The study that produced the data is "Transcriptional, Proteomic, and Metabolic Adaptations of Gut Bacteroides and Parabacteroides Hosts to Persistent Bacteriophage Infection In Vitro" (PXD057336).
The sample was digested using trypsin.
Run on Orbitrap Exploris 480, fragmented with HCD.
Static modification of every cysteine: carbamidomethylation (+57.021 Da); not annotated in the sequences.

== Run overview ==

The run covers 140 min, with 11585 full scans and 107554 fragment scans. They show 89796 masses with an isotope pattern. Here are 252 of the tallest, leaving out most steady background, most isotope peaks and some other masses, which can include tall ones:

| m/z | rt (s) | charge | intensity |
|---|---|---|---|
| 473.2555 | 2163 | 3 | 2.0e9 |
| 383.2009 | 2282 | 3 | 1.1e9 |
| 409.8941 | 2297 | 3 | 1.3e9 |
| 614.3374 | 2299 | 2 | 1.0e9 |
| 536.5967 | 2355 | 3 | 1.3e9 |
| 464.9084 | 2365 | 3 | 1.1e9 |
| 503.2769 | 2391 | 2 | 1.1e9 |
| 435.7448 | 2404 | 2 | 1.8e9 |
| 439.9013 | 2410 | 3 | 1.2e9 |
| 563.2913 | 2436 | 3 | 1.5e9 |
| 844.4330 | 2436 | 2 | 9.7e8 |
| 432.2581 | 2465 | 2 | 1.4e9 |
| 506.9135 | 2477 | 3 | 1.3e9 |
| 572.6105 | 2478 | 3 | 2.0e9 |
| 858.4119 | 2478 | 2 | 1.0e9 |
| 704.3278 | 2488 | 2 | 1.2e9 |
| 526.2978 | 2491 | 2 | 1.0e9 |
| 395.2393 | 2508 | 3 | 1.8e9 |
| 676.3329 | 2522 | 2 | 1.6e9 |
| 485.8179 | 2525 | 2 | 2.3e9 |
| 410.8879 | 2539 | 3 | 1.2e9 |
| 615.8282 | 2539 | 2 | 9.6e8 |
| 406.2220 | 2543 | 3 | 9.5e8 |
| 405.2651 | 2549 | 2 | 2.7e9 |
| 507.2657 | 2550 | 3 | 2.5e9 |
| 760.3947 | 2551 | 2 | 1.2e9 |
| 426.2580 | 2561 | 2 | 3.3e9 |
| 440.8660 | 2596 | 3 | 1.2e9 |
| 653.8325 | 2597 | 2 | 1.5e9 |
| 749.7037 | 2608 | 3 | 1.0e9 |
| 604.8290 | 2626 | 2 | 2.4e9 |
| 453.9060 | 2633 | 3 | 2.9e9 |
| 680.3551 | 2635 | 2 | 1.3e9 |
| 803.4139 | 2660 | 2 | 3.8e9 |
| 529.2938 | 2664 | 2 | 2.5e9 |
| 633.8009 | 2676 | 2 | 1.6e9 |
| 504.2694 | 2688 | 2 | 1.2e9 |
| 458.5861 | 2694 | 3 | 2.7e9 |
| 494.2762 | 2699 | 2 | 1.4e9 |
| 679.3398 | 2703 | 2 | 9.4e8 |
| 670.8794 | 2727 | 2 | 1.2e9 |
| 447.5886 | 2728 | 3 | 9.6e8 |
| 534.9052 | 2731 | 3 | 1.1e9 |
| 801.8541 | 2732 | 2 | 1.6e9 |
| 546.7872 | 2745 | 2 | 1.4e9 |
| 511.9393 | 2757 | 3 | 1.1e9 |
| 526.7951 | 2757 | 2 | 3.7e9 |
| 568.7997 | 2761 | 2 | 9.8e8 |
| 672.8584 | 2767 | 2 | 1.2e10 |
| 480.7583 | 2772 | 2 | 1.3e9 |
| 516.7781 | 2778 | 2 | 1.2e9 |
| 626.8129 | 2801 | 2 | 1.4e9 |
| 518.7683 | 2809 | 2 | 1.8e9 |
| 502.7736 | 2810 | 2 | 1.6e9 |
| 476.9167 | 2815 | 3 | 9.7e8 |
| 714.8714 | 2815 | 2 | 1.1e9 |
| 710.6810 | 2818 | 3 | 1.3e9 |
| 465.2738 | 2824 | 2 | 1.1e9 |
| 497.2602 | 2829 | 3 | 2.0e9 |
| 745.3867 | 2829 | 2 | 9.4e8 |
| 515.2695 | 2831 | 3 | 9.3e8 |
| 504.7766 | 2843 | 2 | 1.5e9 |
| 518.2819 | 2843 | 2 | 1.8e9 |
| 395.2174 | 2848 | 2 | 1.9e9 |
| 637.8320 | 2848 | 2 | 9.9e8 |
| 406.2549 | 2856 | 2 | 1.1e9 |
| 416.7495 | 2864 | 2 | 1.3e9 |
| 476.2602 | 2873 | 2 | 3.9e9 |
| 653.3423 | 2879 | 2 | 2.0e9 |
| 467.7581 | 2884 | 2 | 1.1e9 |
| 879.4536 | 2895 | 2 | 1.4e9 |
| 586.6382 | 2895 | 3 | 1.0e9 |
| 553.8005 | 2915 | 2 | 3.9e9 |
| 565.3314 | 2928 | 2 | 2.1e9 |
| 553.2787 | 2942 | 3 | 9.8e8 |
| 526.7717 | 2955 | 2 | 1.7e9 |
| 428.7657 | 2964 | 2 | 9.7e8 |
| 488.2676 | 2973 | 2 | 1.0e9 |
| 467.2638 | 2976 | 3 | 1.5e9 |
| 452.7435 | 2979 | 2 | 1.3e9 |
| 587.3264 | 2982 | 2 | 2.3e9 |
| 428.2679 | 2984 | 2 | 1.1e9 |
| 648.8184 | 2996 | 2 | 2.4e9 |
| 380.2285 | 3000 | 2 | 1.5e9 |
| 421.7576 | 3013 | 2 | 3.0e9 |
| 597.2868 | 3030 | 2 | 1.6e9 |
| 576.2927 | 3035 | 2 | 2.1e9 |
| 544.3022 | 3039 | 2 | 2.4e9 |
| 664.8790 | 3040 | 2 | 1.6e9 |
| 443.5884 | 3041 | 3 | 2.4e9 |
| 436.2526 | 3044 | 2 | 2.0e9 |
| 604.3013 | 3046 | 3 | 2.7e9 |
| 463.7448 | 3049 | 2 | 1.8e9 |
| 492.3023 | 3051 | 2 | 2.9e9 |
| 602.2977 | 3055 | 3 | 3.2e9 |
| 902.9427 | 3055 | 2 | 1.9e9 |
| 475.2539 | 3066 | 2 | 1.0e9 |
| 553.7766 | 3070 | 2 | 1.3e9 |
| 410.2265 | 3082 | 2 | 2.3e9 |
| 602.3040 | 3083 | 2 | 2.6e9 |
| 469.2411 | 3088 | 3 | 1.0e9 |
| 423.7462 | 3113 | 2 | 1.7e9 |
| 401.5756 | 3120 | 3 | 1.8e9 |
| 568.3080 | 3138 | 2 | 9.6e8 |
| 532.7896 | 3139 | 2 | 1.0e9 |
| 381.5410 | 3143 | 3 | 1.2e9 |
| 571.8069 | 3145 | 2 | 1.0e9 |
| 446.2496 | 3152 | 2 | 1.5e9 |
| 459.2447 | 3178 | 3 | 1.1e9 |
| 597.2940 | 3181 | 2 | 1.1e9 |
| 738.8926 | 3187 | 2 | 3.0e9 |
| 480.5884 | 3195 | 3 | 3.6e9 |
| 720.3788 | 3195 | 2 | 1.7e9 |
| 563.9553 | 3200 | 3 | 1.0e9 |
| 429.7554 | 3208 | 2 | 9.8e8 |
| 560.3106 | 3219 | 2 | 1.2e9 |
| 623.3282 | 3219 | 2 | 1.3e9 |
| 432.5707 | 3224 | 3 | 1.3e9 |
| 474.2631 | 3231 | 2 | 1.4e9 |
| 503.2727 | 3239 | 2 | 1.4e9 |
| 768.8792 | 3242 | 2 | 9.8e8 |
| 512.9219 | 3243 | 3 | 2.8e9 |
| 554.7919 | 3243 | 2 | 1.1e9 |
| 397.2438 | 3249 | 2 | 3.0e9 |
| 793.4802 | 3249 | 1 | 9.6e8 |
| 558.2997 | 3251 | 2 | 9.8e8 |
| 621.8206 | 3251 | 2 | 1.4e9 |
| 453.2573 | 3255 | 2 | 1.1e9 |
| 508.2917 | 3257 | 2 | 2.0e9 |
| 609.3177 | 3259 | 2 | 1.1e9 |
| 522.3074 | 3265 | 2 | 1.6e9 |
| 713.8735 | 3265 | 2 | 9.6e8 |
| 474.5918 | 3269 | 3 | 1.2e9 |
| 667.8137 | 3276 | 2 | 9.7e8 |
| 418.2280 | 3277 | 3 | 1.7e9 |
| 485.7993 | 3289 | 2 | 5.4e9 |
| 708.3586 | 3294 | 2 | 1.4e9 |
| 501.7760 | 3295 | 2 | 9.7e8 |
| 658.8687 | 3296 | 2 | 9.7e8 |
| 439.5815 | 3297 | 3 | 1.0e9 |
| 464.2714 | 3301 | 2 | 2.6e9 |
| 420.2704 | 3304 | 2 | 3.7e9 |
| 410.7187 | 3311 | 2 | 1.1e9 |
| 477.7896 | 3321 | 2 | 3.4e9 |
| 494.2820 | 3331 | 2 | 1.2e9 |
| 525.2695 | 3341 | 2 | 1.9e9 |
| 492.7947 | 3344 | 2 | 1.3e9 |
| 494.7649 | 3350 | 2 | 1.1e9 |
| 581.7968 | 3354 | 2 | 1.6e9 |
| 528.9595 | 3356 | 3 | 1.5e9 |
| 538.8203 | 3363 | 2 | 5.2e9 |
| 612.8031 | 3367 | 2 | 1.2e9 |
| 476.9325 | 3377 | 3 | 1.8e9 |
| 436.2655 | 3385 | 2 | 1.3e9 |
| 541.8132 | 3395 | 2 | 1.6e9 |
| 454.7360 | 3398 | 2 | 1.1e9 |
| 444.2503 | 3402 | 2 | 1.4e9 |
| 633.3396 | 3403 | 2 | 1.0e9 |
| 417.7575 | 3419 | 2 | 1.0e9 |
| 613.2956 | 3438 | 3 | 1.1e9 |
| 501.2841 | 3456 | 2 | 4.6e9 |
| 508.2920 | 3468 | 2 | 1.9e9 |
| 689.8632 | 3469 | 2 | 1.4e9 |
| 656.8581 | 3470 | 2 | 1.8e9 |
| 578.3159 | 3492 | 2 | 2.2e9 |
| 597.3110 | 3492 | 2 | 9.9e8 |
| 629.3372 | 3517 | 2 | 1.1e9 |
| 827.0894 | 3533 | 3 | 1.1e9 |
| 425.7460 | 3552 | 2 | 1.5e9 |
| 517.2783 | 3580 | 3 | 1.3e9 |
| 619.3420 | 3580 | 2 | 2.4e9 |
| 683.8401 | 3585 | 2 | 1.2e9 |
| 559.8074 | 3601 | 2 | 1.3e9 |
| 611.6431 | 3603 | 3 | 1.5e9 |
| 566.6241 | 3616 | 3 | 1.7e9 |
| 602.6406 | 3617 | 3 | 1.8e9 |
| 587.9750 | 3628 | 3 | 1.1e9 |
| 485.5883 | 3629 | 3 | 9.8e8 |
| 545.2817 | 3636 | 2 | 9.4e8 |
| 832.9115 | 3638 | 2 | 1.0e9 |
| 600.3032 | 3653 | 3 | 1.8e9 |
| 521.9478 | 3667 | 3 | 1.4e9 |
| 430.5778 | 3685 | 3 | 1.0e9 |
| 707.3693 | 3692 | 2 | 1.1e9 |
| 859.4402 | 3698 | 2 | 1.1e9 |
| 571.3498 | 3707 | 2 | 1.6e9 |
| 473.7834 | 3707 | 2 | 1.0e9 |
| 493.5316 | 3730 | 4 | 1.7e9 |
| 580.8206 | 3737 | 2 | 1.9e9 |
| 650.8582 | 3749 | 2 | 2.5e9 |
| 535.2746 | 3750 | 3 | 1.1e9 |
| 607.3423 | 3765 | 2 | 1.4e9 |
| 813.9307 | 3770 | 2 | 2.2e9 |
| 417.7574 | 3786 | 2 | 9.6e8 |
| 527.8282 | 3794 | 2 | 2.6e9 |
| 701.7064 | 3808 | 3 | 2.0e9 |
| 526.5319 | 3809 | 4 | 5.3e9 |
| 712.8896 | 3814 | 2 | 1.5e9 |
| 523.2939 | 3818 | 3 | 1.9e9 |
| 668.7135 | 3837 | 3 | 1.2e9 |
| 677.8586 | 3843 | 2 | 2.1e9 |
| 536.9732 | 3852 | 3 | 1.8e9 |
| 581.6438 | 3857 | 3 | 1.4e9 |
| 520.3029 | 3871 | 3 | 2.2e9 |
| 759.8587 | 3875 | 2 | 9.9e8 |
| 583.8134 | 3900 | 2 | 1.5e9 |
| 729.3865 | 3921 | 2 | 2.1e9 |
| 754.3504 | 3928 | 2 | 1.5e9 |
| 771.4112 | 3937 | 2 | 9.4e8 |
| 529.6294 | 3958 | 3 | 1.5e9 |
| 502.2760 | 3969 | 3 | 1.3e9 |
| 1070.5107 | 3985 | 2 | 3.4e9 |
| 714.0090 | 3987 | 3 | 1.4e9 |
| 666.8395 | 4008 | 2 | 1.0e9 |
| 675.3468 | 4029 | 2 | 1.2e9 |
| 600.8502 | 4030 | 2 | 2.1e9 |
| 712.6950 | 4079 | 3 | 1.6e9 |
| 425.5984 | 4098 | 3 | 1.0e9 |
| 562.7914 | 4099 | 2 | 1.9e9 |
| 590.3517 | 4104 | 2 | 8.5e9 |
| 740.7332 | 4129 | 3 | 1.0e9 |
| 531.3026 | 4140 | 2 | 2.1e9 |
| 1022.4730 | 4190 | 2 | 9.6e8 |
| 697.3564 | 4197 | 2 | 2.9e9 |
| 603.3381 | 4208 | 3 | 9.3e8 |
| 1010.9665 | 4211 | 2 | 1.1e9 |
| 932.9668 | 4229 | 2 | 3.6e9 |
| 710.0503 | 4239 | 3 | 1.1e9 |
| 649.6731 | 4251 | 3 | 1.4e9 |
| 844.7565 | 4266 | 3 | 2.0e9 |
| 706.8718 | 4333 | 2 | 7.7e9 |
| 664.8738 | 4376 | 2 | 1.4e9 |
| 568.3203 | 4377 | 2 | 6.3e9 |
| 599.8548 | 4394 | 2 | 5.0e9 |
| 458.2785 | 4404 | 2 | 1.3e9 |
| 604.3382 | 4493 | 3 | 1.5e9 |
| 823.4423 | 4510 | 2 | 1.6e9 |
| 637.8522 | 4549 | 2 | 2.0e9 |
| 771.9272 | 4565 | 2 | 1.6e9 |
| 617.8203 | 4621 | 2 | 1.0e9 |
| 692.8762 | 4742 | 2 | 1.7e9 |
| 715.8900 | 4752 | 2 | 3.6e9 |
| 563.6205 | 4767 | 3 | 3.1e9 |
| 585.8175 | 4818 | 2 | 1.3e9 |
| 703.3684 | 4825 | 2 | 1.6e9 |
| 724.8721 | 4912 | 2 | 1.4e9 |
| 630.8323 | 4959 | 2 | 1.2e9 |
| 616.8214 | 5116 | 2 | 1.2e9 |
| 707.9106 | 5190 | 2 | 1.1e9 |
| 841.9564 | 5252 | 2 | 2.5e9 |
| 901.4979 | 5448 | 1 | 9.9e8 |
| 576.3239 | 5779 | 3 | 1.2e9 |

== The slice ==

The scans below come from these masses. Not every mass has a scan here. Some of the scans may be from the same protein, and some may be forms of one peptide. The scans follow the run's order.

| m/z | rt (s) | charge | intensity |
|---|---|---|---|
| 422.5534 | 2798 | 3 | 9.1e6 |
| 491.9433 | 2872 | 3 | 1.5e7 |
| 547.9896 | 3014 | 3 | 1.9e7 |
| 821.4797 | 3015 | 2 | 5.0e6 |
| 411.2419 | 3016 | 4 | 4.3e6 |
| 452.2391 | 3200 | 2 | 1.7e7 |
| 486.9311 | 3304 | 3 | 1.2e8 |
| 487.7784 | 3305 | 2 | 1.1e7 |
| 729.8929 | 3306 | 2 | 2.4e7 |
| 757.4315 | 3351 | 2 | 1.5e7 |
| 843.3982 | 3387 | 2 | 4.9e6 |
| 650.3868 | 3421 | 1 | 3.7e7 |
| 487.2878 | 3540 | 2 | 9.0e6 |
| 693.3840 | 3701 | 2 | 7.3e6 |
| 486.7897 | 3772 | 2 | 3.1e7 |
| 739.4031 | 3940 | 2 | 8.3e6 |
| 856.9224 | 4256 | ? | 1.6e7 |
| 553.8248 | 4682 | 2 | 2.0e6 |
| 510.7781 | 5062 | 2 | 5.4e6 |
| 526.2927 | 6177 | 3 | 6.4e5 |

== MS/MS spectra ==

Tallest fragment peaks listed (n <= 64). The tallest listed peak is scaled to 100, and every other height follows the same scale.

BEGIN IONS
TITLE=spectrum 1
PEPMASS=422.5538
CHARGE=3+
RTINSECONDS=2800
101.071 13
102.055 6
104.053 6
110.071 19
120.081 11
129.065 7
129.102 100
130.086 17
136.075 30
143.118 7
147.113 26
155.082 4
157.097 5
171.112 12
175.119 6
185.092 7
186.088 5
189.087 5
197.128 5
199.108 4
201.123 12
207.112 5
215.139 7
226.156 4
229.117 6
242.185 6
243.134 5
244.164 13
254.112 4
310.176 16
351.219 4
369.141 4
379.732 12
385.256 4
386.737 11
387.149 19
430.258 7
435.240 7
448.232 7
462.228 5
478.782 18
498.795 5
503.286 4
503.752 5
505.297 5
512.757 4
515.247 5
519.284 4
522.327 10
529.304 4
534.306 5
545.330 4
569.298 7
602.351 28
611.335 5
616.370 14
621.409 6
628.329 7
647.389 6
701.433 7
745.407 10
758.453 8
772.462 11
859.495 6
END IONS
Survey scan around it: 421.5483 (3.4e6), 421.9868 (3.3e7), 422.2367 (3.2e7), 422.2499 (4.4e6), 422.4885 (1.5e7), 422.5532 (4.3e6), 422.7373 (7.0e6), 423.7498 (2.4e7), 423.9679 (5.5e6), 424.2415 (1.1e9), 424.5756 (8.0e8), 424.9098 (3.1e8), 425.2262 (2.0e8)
Possible peptides:
#1 GALEAFSKDTAR (prob. 90%)
Fragment ions:
| m/z | ion |
|---|---|
| 101.07 | a2 |
| 102.06 | immonium E |
| 120.08 | immonium F |
| 129.07 | b2 |
| 175.12 | y1 |
| 448.23 | y8++ |
| 462.23 | y4 |
| 503.75 | y9-H2O++ |
| 512.76 | y9++ |
| 569.30 | y10++ |

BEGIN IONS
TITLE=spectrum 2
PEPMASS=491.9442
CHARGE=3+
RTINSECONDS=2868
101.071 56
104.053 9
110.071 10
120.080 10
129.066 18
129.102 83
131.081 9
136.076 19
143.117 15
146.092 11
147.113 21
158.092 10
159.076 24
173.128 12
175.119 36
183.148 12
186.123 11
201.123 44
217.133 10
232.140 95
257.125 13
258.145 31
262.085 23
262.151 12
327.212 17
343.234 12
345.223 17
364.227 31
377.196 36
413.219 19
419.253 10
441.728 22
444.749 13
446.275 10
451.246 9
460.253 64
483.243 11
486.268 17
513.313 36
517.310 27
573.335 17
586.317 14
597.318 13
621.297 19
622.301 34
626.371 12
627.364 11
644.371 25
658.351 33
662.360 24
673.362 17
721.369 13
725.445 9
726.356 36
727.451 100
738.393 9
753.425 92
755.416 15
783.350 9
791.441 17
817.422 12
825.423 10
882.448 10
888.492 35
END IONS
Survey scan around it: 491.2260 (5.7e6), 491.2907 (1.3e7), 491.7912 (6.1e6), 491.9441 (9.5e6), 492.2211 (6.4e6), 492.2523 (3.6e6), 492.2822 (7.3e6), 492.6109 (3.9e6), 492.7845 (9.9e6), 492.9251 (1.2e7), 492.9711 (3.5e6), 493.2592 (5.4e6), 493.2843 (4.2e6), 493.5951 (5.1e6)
Possible peptides:
#1 KGANSKPFAIDGLR (prob. 99%)
Fragment ions:
| m/z | ion |
|---|---|
| 120.08 | b3-H2O++ |
| 158.09 | y1-NH3 |
| 175.12 | y1 |
| 186.12 | b2 |
| 327.21 | y3-H2O |
| 345.22 | y3 |
| 444.75 | y8++ |
| 451.25 | b9++ |
| 460.25 | y4 |
| 486.27 | p-NH3+++ |
| 573.34 | y5 |
| 644.37 | y6 |
| 673.36 | y13++ |
| 791.44 | y7 |
| 888.49 | y8 |

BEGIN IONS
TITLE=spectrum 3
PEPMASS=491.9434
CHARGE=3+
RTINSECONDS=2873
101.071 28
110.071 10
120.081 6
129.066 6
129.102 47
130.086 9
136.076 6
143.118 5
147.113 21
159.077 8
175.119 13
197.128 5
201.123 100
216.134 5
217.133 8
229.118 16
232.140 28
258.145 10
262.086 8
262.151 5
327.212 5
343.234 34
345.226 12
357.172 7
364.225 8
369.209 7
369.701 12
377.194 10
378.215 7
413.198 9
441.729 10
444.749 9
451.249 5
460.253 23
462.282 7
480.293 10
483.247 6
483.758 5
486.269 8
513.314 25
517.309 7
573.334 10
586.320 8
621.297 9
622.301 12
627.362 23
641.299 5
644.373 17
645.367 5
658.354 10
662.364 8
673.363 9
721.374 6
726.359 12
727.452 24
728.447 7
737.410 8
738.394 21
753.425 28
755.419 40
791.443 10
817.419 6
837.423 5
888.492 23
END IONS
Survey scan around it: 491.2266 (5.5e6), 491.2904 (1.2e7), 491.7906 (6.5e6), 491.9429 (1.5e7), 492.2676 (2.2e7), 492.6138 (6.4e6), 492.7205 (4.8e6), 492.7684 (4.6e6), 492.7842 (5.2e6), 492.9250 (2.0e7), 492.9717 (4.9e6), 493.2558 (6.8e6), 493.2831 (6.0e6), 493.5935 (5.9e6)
Same precursor as scan 2 and at about the same time. Shared peaks include that scan's y3, y4, y5, y6, y7, y8, y8++ and y13++.
Possible peptides:
#1 KGANSKPFAIDGLR (prob. 99%)
Fragment ions:
| m/z | ion |
|---|---|
| 120.08 | b3-H2O++ |
| 175.12 | y1 |
| 327.21 | y3-H2O |
| 345.23 | y3 |
| 444.75 | y8++ |
| 451.25 | b9++ |
| 460.25 | y4 |
| 486.27 | p-NH3+++ |
| 573.33 | y5 |
| 586.32 | b6 |
| 644.37 | y6 |
| 673.36 | y13++ |
| 737.41 | p++ |
| 791.44 | y7 |
| 888.49 | y8 |

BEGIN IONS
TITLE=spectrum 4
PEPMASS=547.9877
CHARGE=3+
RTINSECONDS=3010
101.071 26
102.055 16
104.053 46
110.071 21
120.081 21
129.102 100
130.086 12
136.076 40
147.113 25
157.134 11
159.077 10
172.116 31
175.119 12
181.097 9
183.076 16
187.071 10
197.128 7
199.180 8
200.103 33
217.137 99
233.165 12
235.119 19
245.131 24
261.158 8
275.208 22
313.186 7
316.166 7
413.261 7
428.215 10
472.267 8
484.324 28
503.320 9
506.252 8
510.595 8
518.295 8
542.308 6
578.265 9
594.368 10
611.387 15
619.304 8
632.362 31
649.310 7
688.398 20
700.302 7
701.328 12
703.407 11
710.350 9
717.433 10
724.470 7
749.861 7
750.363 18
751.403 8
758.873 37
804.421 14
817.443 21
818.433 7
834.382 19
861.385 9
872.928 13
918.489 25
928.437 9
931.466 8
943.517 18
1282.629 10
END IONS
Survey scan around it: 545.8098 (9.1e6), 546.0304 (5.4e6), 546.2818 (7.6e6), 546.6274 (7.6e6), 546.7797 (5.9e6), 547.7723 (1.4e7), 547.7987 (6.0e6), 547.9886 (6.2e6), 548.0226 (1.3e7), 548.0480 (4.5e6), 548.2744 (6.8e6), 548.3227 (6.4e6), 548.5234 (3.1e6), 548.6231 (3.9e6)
Possible peptides:
#1 KLIQQITEGIQDKK (prob. 99%)
Fragment ions:
| m/z | ion |
|---|---|
| 101.07 | immonium Q |
| 102.06 | immonium E |
| 129.10 | y1-H2O |
| 130.09 | y1-NH3 |
| 147.11 | y1 |
| 233.17 | b4-H2O++ |
| 275.21 | y2 |
| 413.26 | b7++ |
| 518.30 | y4 |
| 611.39 | b5 |
| 688.40 | y6 |
| 724.47 | b6 |
| 817.44 | y7 |
| 918.49 | y8 |
Probable second peptide in the scan: MLAQLDPHSTYNNAEEVKK (4+, m/z 547.77): b2 245.13, b3 316.17, y4 503.32, y5 632.36, y11 1282.63

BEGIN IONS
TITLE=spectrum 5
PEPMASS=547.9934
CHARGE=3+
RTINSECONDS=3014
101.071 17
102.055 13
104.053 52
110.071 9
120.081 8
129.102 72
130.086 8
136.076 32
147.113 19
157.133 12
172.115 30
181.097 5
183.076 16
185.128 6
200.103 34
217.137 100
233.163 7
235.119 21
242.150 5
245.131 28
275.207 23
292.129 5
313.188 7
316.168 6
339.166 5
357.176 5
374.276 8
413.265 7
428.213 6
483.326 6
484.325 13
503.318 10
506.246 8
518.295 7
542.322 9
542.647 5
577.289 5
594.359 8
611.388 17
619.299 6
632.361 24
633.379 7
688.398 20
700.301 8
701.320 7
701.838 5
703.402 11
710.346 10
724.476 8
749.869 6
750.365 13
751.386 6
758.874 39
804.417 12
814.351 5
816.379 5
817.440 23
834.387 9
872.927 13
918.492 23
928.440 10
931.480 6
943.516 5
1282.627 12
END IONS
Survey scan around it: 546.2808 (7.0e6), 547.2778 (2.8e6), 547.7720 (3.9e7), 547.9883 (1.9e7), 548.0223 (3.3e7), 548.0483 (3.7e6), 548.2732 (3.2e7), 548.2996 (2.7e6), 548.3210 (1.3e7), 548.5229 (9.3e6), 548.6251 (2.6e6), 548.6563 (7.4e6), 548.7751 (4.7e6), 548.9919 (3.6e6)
The same precursor as scan 4 and at about the same time. Recurring here: that scan's b6, b7++, y1, y2, y4, y6, y7 and y8.
Possible peptides:
#1 KLIQQITEGIQDKK (prob. 90%)
Fragment ions:
| m/z | ion |
|---|---|
| 101.07 | immonium Q |
| 102.06 | immonium E |
| 129.10 | y1-H2O |
| 130.09 | y1-NH3 |
| 147.11 | y1 |
| 233.16 | b4-H2O++ |
| 275.21 | y2 |
| 413.27 | b7++ |
| 483.33 | b4 |
| 518.30 | y4 |
| 542.32 | p-NH3+++ |
| 594.36 | b5-NH3 |
| 611.39 | b5 |
| 688.40 | y6 |
| 724.48 | b6 |
| 817.44 | y7 |
| 918.49 | y8 |
Probable second peptide in the scan: MLAQLDPHSTYNNAEEVKK (4+, m/z 547.77): b2 245.13, b3 316.17, y3 374.28, y4 503.32, y5 632.36, y6 703.40, y8 931.48, y11 1282.63

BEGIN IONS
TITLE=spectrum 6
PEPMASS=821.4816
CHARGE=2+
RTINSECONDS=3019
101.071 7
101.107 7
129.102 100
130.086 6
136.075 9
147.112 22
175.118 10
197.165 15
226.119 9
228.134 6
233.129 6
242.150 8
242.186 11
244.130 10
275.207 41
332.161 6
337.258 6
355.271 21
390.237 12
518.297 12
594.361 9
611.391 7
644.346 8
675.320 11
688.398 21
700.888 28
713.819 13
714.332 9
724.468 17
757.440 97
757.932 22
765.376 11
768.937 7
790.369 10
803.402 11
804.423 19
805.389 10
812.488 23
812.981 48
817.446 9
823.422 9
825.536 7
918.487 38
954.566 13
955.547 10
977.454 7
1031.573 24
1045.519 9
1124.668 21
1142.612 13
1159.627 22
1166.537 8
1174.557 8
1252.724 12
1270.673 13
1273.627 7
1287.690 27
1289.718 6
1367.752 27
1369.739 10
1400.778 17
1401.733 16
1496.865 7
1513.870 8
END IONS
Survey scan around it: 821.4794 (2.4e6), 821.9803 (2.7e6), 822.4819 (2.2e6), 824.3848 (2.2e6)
Same neutral mass as scan 4, in a different charge state and at about the same time. Shared peaks include that scan's b5, b6, y1, y2, y4, y6, y7 and y8.
Possible peptides:
#1 KLIQQITEGIQDKK (prob. 99%)
Fragment ions:
| m/z | ion |
|---|---|
| 101.07 | immonium Q |
| 101.11 | a1 |
| 129.10 | y1-H2O |
| 130.09 | y1-NH3 |
| 147.11 | y1 |
| 242.15 | int IQ |
| 242.19 | b2 |
| 244.13 | int DK |
| 275.21 | y2 |
| 337.26 | b3-H2O |
| 355.27 | b3 |
| 390.24 | y3 |
| 518.30 | y4 |
| 594.36 | b5-NH3 |
| 611.39 | b5 |
| 644.35 | y11++ |
| 688.40 | y6 |
| 700.89 | y12++ |
| 724.47 | b6 |
| 757.44 | y13++ |
| 812.49 | p-H2O++ |
| 812.98 | p-NH3++ |
| 817.45 | y7 |
| 918.49 | y8 |
| 954.57 | b8 |
| 1031.57 | y9 |
| 1124.67 | b10 |
| 1142.61 | y10-NH3 |
| 1159.63 | y10 |
| 1252.72 | b11 |
| 1270.67 | y11-NH3 |
| 1287.69 | y11 |
| 1367.75 | b12 |
| 1400.78 | y12 |
| 1513.87 | y13 |

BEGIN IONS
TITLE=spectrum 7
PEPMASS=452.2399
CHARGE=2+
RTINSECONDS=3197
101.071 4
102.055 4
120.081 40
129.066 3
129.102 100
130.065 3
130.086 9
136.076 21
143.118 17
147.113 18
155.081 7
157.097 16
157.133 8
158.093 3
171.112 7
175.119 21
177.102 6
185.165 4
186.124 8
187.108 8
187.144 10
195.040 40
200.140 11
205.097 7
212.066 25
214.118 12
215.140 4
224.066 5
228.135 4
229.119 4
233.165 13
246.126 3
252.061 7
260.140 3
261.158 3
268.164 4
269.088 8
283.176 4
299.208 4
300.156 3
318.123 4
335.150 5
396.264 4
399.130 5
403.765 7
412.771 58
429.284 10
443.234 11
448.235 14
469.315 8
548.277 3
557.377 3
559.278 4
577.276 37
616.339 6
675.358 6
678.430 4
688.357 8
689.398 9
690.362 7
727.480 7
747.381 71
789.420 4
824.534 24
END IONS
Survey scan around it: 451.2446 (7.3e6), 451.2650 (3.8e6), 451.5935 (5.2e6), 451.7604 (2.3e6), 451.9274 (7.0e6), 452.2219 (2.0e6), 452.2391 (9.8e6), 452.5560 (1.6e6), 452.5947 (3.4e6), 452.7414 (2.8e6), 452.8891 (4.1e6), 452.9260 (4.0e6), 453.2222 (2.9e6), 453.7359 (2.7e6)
Possible peptides:
#1 GVGLEICR (prob. 95%)
Fragment ions:
| m/z | ion |
|---|---|
| 102.06 | immonium E |
| 129.10 | a2 |
| 157.10 | b2 |
| 158.09 | y1-NH3 |
| 175.12 | y1 |
| 186.12 | a3 |
| 214.12 | b3 |
| 300.16 | int GLE |
| 318.12 | y2-NH3 |
| 335.15 | y2 |
| 443.23 | p-H2O++ |
| 448.24 | y3 |
| 577.28 | y4 |
| 690.36 | y5 |
| 747.38 | y6 |

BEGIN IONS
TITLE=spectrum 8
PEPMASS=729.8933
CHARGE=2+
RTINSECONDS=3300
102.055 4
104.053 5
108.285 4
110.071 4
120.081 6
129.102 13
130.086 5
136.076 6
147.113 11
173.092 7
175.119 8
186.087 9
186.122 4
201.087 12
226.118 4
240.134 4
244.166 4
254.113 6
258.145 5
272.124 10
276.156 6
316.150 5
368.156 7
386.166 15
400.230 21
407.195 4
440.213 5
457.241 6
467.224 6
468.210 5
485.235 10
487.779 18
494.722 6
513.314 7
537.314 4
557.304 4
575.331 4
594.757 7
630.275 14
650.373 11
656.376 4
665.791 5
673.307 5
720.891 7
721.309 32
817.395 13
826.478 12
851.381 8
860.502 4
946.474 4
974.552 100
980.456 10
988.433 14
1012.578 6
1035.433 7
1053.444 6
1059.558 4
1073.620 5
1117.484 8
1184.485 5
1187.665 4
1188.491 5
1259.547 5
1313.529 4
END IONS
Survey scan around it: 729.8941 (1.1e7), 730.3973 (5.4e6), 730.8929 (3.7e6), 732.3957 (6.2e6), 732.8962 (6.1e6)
Possible peptides:
#1 EAANVPNIHLPQR (prob. 99%)
Fragment ions:
| m/z | ion |
|---|---|
| 102.06 | a1 |
| 110.07 | immonium H |
| 173.09 | a2 |
| 175.12 | y1 |
| 186.09 | int AN |
| 201.09 | b2 |
| 226.12 | int PQ |
| 254.11 | b3-H2O |
| 272.12 | b3 |
| 368.16 | b4-H2O |
| 386.17 | b4 |
| 400.23 | y3 |
| 457.24 | a5 |
| 467.22 | b5-H2O |
| 468.21 | b5-NH3 |
| 485.24 | b5 |
| 487.78 | y8++ |
| 513.31 | y4 |
| 537.31 | y9++ |
| 575.33 | int PNIHL |
| 650.37 | y5 |
| 720.89 | p-H2O++ |
| 946.47 | b9 |
| 974.55 | y8 |
| 1059.56 | b10 |
| 1073.62 | y9 |
| 1187.67 | y10 |
Probable second peptide in the scan: FNGQSVGIVANQPK (2+, m/z 729.89): y1 147.11, y2 244.17, y5 557.30, y6 656.38, y8 826.48, y10 1012.58

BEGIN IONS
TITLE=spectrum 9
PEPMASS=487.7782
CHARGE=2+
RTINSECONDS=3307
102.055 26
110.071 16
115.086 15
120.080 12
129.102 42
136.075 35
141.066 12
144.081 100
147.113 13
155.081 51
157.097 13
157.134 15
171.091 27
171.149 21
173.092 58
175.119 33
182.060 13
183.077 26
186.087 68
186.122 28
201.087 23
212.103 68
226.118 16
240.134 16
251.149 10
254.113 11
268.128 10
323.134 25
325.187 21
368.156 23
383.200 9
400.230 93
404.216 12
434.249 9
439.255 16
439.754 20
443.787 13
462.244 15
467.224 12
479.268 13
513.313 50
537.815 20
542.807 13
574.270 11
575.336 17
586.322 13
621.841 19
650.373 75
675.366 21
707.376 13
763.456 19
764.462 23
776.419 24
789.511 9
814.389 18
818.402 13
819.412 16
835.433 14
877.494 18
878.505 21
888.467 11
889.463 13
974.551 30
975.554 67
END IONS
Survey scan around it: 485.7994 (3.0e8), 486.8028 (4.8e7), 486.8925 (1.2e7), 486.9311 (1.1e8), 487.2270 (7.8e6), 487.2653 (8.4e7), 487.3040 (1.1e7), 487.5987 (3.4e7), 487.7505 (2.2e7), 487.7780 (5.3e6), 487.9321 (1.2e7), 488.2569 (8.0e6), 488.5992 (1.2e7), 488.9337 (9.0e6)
Compared with scan 8, the neutral mass is about 484.23 Da lighter. The two peak together, so the shorter may have broken off the longer in the ion source. Recurring here: scan 8's y1, y3, y4 and y5. Shifted by that mass: that scan's b9 to 462.24 (b4 here).
Possible peptides:
#1 PNIHLPQR (prob. 99%)
Fragment ions:
| m/z | ion |
|---|---|
| 110.07 | immonium H |
| 175.12 | y1 |
| 212.10 | b2 |
| 325.19 | b3 |
| 383.20 | y3-NH3 |
| 400.23 | y3 |
| 434.25 | a4 |
| 439.26 | y7++ |
| 462.24 | b4 |
| 479.27 | p-NH3++ |
| 513.31 | y4 |
| 650.37 | y5 |
| 763.46 | y6 |
| 877.49 | y7 |
| 974.55 | p |

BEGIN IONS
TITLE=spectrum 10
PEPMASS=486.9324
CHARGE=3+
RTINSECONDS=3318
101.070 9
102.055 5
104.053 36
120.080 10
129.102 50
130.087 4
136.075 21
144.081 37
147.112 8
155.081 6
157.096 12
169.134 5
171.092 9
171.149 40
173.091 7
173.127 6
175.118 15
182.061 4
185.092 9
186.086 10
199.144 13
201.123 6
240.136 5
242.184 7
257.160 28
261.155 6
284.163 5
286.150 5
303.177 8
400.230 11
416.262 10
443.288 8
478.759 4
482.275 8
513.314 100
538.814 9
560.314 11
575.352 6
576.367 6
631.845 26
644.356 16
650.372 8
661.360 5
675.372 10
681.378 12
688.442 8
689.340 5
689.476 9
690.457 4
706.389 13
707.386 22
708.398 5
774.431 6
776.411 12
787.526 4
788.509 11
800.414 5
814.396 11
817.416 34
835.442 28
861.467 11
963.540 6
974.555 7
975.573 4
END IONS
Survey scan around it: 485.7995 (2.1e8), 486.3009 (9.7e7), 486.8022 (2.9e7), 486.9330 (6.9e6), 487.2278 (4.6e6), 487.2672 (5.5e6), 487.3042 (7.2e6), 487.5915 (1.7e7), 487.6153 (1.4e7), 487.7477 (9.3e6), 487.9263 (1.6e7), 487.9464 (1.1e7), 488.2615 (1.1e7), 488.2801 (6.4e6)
Same neutral mass as scan 8, in a different charge state and at about the same time. Recurring here: that scan's y1, y3, y4, y5 and y8.
Possible peptides:
#1 EAANVPNIHLPQR (prob. 99%)
Fragment ions:
| m/z | ion |
|---|---|
| 101.07 | immonium Q |
| 102.06 | a1 |
| 173.09 | a2 |
| 175.12 | y1 |
| 257.16 | y4++ |
| 286.15 | y2-NH3 |
| 303.18 | y2 |
| 400.23 | y3 |
| 513.31 | y4 |
| 650.37 | y5 |
| 974.56 | y8 |
Probable second peptide in the scan: VVADLKQFGTVQR (3+, m/z 487.61): b2 199.14, y5 560.31, y6 707.39, y7 835.44, y8 963.54

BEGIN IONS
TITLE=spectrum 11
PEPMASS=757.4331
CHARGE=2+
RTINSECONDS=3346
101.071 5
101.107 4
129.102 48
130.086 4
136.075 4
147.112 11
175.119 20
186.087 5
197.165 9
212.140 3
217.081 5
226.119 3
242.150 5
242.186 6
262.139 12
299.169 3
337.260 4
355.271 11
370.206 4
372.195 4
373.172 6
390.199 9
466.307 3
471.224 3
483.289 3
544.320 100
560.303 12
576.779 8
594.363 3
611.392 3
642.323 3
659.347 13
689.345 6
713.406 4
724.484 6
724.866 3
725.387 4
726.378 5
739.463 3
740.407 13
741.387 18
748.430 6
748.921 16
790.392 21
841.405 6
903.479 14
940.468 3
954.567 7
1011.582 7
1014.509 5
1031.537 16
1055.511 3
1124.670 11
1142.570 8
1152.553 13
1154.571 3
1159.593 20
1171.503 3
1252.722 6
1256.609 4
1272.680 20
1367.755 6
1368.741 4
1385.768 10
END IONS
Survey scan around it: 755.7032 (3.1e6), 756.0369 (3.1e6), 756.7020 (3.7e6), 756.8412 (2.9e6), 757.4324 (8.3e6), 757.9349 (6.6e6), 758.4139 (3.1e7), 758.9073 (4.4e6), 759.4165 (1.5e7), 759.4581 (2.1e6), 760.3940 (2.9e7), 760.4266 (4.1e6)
Compared with scan 4, this peptide measures about 128.09 Da lighter. The peaks in common include that scan's b5 and y1. Moved by the same mass: that scan's y4 to 390.20 (y3 here), y6 to 560.30 (y5 here), y7 to 689.35 (y6 here), y8 to 790.39 (y7 here).
Possible peptides:
#1 KLIQQITEGIQDK (prob. 99%)
Fragment ions:
| m/z | ion |
|---|---|
| 101.07 | immonium Q |
| 101.11 | a1 |
| 129.10 | y1-H2O |
| 130.09 | y1-NH3 |
| 147.11 | y1 |
| 242.15 | int IQ |
| 242.19 | b2 |
| 262.14 | y2 |
| 299.17 | int GIQ |
| 337.26 | b3-H2O |
| 355.27 | b3 |
| 370.21 | int IQQ |
| 373.17 | y3-NH3 |
| 390.20 | y3 |
| 466.31 | b4-NH3 |
| 483.29 | int LIQQ |
| 560.30 | y5 |
| 594.36 | b5-NH3 |
| 611.39 | b5 |
| 689.35 | y6 |
| 748.43 | p-H2O++ |
| 748.92 | p-NH3++ |
| 790.39 | y7 |
| 903.48 | y8 |
| 954.57 | b8 |
| 1011.58 | b9 |
| 1014.51 | y9-NH3 |
| 1031.54 | y9 |
| 1124.67 | b10 |
| 1142.57 | y10-NH3 |
| 1159.59 | y10 |
| 1252.72 | b11 |
| 1272.68 | y11 |
| 1367.76 | b12 |
| 1368.74 | y12-NH3 |
| 1385.77 | y12 |

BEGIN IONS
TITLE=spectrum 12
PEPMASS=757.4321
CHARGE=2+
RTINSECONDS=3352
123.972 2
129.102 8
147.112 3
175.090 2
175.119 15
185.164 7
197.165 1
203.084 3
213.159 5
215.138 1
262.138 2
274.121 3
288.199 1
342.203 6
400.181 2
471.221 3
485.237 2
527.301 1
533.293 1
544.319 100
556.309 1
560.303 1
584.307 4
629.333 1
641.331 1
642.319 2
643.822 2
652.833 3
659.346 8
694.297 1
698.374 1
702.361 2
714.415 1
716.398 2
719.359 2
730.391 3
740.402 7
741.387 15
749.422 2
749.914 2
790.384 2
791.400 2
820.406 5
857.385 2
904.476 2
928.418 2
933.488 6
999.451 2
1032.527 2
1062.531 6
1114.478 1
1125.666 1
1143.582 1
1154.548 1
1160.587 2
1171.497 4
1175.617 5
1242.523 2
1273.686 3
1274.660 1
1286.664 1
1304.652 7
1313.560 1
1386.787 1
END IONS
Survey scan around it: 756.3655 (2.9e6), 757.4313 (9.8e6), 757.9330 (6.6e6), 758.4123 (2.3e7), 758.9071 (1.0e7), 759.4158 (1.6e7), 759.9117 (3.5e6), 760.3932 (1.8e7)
Same precursor as scan 11 and at about the same time. The peaks in common include scan 11's y1, y2, y5 and y7.
Possible peptides:
#1 KLIQQITEGIQDK (prob. 90%)
Fragment ions:
| m/z | ion |
|---|---|
| 129.10 | y1-H2O |
| 147.11 | y1 |
| 262.14 | y2 |
| 560.30 | y5 |
| 790.38 | y7 |

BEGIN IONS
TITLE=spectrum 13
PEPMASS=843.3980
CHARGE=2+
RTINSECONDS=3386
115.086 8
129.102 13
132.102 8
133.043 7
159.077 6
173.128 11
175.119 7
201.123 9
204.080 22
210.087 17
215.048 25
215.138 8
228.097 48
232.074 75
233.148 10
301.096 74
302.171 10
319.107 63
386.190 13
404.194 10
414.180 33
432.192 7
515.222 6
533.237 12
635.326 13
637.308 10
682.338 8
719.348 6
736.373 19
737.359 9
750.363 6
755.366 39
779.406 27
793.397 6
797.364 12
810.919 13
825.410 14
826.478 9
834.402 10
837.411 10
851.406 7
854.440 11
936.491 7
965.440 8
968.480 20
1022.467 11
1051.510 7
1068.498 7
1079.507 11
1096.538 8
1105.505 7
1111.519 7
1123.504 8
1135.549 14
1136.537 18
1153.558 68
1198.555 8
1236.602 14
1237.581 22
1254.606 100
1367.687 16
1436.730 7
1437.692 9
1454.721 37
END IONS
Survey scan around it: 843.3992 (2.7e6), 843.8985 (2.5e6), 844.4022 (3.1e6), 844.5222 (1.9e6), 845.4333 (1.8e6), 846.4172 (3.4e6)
Possible peptides:
#1 ACSITGQNVHVDNGTI (prob. 99%)
Fragment ions:
| m/z | ion |
|---|---|
| 132.10 | y1 |
| 133.04 | immonium C(cam) |
| 159.08 | int TG |
| 173.13 | int SI-CO |
| 201.12 | int SI |
| 204.08 | a2 |
| 215.14 | y2-H2O |
| 232.07 | b2 |
| 233.15 | y2 |
| 301.10 | b3-H2O |
| 302.17 | int SIT |
| 319.11 | b3 |
| 404.19 | a4 |
| 414.18 | b4-H2O |
| 432.19 | b4 |
| 515.22 | b5-H2O |
| 533.24 | b5 |
| 719.35 | y14-NH3++ |
| 737.36 | y7-H2O |
| 755.37 | y7 |
| 837.41 | y8-NH3 |
| 854.44 | y8 |
| 968.48 | y9 |
| 1079.51 | y10-NH3 |
| 1096.54 | y10 |
| 1135.55 | y11-H2O |
| 1136.54 | y11-NH3 |
| 1153.56 | y11 |
| 1236.60 | y12-H2O |
| 1237.58 | y12-NH3 |
| 1254.61 | y12 |
| 1367.69 | y13 |
| 1437.69 | y14-NH3 |
| 1454.72 | y14 |

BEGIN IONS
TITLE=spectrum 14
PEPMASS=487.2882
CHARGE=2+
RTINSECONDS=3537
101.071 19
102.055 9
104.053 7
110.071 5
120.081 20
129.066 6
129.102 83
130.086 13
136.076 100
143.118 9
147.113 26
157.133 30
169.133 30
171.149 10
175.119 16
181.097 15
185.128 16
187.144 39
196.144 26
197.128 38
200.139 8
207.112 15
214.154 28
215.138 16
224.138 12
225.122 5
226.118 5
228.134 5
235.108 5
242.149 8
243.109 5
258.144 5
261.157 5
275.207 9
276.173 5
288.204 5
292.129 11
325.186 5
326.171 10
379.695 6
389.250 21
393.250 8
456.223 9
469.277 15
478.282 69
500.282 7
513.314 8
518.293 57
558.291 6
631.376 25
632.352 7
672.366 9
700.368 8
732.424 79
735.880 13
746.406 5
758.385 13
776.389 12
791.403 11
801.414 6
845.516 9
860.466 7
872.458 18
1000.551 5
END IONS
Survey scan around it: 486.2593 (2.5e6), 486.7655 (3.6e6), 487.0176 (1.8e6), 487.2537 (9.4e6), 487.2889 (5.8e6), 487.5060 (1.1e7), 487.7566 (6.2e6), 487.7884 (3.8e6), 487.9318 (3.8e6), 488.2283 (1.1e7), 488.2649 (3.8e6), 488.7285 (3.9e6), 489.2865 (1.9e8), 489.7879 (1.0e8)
Possible peptides:
#1 QLTIETLR (prob. 99%)
Fragment ions:
| m/z | ion |
|---|---|
| 101.07 | a1 |
| 102.06 | immonium E |
| 175.12 | y1 |
| 214.15 | a2 |
| 224.14 | b2-H2O |
| 225.12 | b2-NH3 |
| 242.15 | b2 |
| 288.20 | y2 |
| 325.19 | b3-H2O |
| 326.17 | b3-NH3 |
| 389.25 | y3 |
| 478.28 | p-H2O++ |
| 500.28 | y4-H2O |
| 518.29 | y4 |
| 631.38 | y5 |
| 732.42 | y6 |
| 845.52 | y7 |

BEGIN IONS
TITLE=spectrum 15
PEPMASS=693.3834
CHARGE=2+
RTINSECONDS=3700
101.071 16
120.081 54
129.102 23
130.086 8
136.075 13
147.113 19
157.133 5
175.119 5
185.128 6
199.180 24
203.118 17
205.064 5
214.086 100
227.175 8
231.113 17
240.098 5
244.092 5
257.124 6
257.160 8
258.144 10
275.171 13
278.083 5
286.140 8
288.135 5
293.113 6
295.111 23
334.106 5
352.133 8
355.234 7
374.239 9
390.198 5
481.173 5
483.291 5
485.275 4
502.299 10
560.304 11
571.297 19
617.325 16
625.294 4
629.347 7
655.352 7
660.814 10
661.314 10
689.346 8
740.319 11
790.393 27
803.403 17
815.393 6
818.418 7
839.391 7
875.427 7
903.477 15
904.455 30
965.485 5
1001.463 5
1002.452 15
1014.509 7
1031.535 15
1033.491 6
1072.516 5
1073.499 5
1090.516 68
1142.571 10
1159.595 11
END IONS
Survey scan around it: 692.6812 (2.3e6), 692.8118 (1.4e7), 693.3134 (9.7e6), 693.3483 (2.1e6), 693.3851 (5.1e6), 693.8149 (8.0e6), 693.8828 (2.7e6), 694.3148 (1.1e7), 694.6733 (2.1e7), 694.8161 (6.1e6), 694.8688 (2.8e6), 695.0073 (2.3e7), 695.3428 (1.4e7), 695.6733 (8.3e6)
Relative to scan 12, this peptide measures about 128.10 Da lighter. Shared peaks include scan 12's y1, y5 and y7.
Possible peptides:
#1 LIQQITEGIQDK (prob. 55%)
#2 LIQQITEGIDQK (prob. 40%)
The peaks leave doubt about the order of one residue pair.
Fragment ions (best match):
| m/z | ion |
|---|---|
| 101.07 | immonium Q |
| 129.10 | y1-H2O |
| 130.09 | y1-NH3 |
| 147.11 | y1 |
| 199.18 | a2 |
| 227.18 | b2 |
| 355.23 | b3 |
| 390.20 | y3 |
| 483.29 | b4 |
| 485.28 | y4-H2O |
| 560.30 | y5 |
| 571.30 | y10-H2O++ |
| 689.35 | y6 |
| 790.39 | y7 |
| 903.48 | y8 |
| 1014.51 | y9-NH3 |
| 1031.54 | y9 |
| 1142.57 | y10-NH3 |
| 1159.60 | y10 |
Probable second peptide in the scan: FM[Oxidation]GETWDQVQK (2+, m/z 692.81): y2 275.17, b2 295.11, b3 352.13, y3 374.24, b4 481.17, y4 502.30, y5 617.33, y6 803.40, y7 904.46, y8 1033.49, y9 1090.52

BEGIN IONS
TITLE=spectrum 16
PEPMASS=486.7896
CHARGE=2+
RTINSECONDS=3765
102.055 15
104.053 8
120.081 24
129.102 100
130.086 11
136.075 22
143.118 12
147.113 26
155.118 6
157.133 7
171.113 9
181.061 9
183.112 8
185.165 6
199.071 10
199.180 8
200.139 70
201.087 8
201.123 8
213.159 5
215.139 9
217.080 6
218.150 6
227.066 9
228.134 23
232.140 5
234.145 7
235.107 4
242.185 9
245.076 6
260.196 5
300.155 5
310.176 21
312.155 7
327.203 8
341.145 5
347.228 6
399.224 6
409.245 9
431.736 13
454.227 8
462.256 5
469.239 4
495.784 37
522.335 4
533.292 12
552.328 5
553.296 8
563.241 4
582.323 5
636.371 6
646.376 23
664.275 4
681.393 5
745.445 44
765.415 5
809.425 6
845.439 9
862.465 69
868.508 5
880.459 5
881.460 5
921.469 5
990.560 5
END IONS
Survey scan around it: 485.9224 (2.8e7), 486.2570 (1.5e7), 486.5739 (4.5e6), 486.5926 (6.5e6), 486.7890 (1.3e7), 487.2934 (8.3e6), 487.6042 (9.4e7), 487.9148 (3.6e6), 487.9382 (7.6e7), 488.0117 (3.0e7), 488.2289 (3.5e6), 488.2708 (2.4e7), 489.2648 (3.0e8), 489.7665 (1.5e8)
Possible peptides:
#1 NIVIADLSK (prob. 99%)
Fragment ions:
| m/z | ion |
|---|---|
| 129.10 | y1-H2O |
| 130.09 | y1-NH3 |
| 147.11 | y1 |
| 200.14 | a2 |
| 228.13 | b2 |
| 234.15 | y2 |
| 300.16 | int IAD |
| 310.18 | b3-NH3 |
| 327.20 | b3 |
| 347.23 | y3 |
| 399.22 | int VIAD |
| 462.26 | y4 |
| 533.29 | y5 |
| 646.38 | y6 |
| 745.45 | y7 |
Probable second peptide in the scan: EDIIKPENLVYK (3+, m/z 487.60): b2 245.08, y3 409.25, y5 636.37, y6 765.42, y7 862.47, y8 990.56

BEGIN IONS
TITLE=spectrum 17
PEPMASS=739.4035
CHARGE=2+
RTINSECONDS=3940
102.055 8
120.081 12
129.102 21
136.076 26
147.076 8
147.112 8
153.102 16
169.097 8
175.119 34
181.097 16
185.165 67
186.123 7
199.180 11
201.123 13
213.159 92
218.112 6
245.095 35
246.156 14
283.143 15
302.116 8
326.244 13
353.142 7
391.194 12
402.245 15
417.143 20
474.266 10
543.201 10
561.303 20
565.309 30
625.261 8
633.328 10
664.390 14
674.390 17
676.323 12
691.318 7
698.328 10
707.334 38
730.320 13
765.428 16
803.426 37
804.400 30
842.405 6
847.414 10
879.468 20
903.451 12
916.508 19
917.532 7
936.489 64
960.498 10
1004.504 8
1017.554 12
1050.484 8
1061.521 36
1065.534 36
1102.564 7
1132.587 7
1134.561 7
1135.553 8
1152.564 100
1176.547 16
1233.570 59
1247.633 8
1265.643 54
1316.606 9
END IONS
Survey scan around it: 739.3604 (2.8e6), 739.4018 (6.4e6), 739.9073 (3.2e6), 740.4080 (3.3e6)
Possible peptides:
#1 VLLSEGNTVYGVAR (prob. 99%)
Fragment ions:
| m/z | ion |
|---|---|
| 102.06 | immonium E |
| 136.08 | immonium Y |
| 175.12 | y1 |
| 185.17 | a2 |
| 201.12 | int LS |
| 213.16 | b2 |
| 246.16 | y2 |
| 326.24 | b3 |
| 402.25 | y4 |
| 565.31 | y5 |
| 633.33 | y12++ |
| 765.43 | y7 |
| 879.47 | y8 |
| 936.49 | y9 |
| 1065.53 | y10 |
| 1134.56 | y11-H2O |
| 1152.56 | y11 |
| 1247.63 | y12-H2O |
| 1265.64 | y12 |

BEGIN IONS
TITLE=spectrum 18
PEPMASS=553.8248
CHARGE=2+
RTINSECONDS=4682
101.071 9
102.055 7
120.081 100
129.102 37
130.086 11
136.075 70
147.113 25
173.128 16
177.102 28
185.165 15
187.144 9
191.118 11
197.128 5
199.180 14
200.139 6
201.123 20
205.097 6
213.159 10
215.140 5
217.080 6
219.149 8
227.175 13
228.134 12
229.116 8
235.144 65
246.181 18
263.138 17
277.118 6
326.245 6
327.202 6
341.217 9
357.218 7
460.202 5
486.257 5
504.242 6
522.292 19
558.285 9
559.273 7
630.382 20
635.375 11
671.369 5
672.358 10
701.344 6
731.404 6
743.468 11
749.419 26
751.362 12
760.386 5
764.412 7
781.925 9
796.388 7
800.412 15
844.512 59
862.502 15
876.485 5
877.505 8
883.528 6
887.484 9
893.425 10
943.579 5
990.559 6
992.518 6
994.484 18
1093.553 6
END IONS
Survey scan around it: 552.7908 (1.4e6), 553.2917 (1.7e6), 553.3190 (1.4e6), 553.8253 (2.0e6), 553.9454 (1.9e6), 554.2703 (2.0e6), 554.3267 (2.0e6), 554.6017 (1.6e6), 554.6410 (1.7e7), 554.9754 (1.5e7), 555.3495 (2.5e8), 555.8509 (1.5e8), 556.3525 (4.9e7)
Possible peptides: unidentified
Several fragments fit a peptide of similar m/z: VTDKDIQINIFEVK (3+, m/z 554.64): y1 147.11, b2 201.12, y2 246.18, y4 522.29, b5 559.27, y5 635.38, b6 672.36, y6 749.42, b7 800.41, y7 862.50, y8 990.56

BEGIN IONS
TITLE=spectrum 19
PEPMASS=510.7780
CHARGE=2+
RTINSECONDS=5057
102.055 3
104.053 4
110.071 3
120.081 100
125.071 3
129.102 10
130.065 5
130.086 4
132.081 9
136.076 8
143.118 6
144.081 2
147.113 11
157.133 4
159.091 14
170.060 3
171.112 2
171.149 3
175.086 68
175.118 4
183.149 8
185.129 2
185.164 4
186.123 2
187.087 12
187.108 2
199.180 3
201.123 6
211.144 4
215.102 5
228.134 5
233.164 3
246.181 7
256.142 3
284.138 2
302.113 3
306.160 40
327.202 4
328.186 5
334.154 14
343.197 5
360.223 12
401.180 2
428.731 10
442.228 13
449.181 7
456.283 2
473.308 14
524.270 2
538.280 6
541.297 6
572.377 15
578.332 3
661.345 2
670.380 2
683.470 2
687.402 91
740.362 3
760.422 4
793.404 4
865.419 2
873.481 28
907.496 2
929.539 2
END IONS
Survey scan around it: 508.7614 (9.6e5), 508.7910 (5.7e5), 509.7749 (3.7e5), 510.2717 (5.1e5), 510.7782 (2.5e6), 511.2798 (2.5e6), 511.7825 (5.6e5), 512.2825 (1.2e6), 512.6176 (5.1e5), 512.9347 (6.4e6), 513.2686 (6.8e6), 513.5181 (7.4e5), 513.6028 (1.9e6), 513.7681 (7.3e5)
Possible peptides:
#1 FWDVLNVK (prob. 99%)
Fragment ions:
| m/z | ion |
|---|---|
| 120.08 | immonium F |
| 129.10 | y1-H2O |
| 130.09 | y1-NH3 |
| 147.11 | y1 |
| 159.09 | immonium W |
| 187.11 | int DV-CO |
| 215.10 | int DV |
| 228.13 | int LN |
| 246.18 | y2 |
| 302.11 | int WD |
| 306.16 | a2 |
| 327.20 | int VLN |
| 328.19 | int DVL |
| 334.15 | b2 |
| 343.20 | y3-NH3 |
| 360.22 | y3 |
| 401.18 | int WDV |
| 428.73 | y7-NH3++ |
| 442.23 | int DVLN |
| 449.18 | b3 |
| 456.28 | y4-NH3 |
| 473.31 | y4 |
| 572.38 | y5 |
| 670.38 | y6-NH3 |
| 687.40 | y6 |
| 873.48 | y7 |

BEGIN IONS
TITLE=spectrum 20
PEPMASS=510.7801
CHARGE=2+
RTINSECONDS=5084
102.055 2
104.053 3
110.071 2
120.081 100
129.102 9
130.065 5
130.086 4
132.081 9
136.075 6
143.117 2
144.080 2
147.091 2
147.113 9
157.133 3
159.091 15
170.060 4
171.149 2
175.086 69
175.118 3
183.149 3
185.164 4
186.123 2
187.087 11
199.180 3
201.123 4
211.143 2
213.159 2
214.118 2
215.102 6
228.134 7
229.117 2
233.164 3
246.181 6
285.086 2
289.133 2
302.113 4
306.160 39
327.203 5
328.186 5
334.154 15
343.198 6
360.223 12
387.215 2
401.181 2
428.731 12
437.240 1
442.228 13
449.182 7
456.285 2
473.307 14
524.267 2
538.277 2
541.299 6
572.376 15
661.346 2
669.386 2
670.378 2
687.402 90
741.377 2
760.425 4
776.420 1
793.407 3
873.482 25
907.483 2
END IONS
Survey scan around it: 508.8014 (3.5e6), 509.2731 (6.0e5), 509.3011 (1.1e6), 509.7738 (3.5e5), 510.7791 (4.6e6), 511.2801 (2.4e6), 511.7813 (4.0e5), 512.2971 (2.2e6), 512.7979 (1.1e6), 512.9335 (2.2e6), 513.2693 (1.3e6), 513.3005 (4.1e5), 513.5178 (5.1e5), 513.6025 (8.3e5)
The same precursor as scan 19 and at about the same time. The peaks in common include that scan's b3, y1, y2, y3, y4, y5, y6 and y7.
Possible peptides:
#1 FWDVLNVK (prob. 99%)
Fragment ions:
| m/z | ion |
|---|---|
| 120.08 | immonium F |
| 129.10 | y1-H2O |
| 130.09 | y1-NH3 |
| 147.11 | y1 |
| 159.09 | immonium W |
| 185.16 | int VL-CO |
| 186.12 | int NV-CO |
| 213.16 | int VL |
| 214.12 | int NV |
| 215.10 | int DV |
| 228.13 | int LN |
| 246.18 | y2 |
| 302.11 | int WD |
| 306.16 | a2 |
| 327.20 | int VLN |
| 328.19 | int DVL |
| 334.15 | b2 |
| 343.20 | y3-NH3 |
| 360.22 | y3 |
| 401.18 | int WDV |
| 428.73 | y7-NH3++ |
| 437.24 | y7++ |
| 442.23 | int DVLN |
| 449.18 | b3 |
| 456.29 | y4-NH3 |
| 473.31 | y4 |
| 572.38 | y5 |
| 669.39 | y6-H2O |
| 670.38 | y6-NH3 |
| 687.40 | y6 |
| 873.48 | y7 |

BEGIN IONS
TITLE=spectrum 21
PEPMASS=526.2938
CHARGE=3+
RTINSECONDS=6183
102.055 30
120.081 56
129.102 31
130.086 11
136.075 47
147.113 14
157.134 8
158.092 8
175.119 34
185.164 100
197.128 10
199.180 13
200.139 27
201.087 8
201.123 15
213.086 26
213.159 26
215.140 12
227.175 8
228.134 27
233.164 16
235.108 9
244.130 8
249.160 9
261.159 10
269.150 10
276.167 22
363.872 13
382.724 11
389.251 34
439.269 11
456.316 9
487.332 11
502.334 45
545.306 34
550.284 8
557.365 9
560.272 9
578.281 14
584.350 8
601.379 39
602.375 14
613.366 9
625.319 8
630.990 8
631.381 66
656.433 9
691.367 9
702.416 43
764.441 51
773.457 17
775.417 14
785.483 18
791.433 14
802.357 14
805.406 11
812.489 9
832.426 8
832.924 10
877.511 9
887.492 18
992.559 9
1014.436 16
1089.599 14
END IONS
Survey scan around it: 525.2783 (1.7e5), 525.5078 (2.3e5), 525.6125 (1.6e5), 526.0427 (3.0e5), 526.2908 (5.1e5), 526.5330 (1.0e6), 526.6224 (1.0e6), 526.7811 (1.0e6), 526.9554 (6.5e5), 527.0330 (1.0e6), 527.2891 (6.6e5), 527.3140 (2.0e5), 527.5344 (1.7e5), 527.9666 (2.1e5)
Possible peptides: unassigned
Several fragments fit a peptide of similar m/z: FSETLLNAAELITR (3+, m/z 526.62): y1 175.12, b2 235.11, y2 276.17, y3 389.25, y4 502.33, b5 578.28, y5 631.38, b6 691.37, y6 702.42, y7 773.46, b7 805.41, y8 887.49

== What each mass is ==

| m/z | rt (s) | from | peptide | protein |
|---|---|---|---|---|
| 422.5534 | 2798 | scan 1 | GALEAFSKDTAR | SDR family oxidoreductase (A0A415NA67) |
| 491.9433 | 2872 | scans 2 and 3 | KGANSKPFAIDGLR | rsfS |
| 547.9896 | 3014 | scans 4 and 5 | KLIQQITEGIQDKK | rsfS |
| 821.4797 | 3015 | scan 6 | KLIQQITEGIQDKK | rsfS |
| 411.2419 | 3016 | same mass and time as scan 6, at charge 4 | KLIQQITEGIQDKK | rsfS |
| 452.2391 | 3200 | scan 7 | GVGLEICR | SDR family oxidoreductase (A0A415NA67) |
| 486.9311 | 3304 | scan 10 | EAANVPNIHLPQR | Bbp37 (A0A3E4KTN1) |
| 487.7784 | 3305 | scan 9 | PNIHLPQR | Bbp37 (A0A3E4KTN1) |
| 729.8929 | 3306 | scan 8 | EAANVPNIHLPQR | Bbp37 (A0A3E4KTN1) |
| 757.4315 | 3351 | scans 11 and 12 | KLIQQITEGIQDK | rsfS |
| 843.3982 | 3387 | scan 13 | ACSITGQNVHVDNGTI | SDR family oxidoreductase (A0A415NA67) |
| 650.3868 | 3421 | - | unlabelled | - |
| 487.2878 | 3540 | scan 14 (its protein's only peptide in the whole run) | QLTIETLR | fnr (rests on one peptide) |
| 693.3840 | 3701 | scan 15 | LIQQITEGIQDK (uncertain) | rsfS, if the peptide is right |
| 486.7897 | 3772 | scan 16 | NIVIADLSK | rsfS |
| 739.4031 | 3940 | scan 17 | VLLSEGNTVYGVAR | SDR family oxidoreductase (A0A415NA67) |
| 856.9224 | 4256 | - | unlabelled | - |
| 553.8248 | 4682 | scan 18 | unlabelled | - |
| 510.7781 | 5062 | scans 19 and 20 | FWDVLNVK | Bbp37 (A0A3E4KTN1) |
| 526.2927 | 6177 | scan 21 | unlabelled | - |

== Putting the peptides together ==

- Scans 1, 7, 13 and 17: 4 peptides of SDR family oxidoreductase (DWX27_10300, A0A415NA67, Bacteroides intestinalis). These scans cover residues 11-32, 154-165 and 225-240 of its 240 residues.
- Scans 2, 3, 4, 5, 6, 11, 12 and 16: 4 peptides of Ribosomal silencing factor RsfS (rsfS, A0A139LDI5, Bacteroides intestinalis). These scans cover residues 6-19, 22-30 and 63-76 of its 119 residues. Scan 15 may belong here too.
- Scans 8, 9, 10, 19 and 20: 3 peptides of Bbp37 (DWX27_11600, A0A3E4KTN1, Bacteroides intestinalis). These scans cover residues 110-130 of its 130 residues.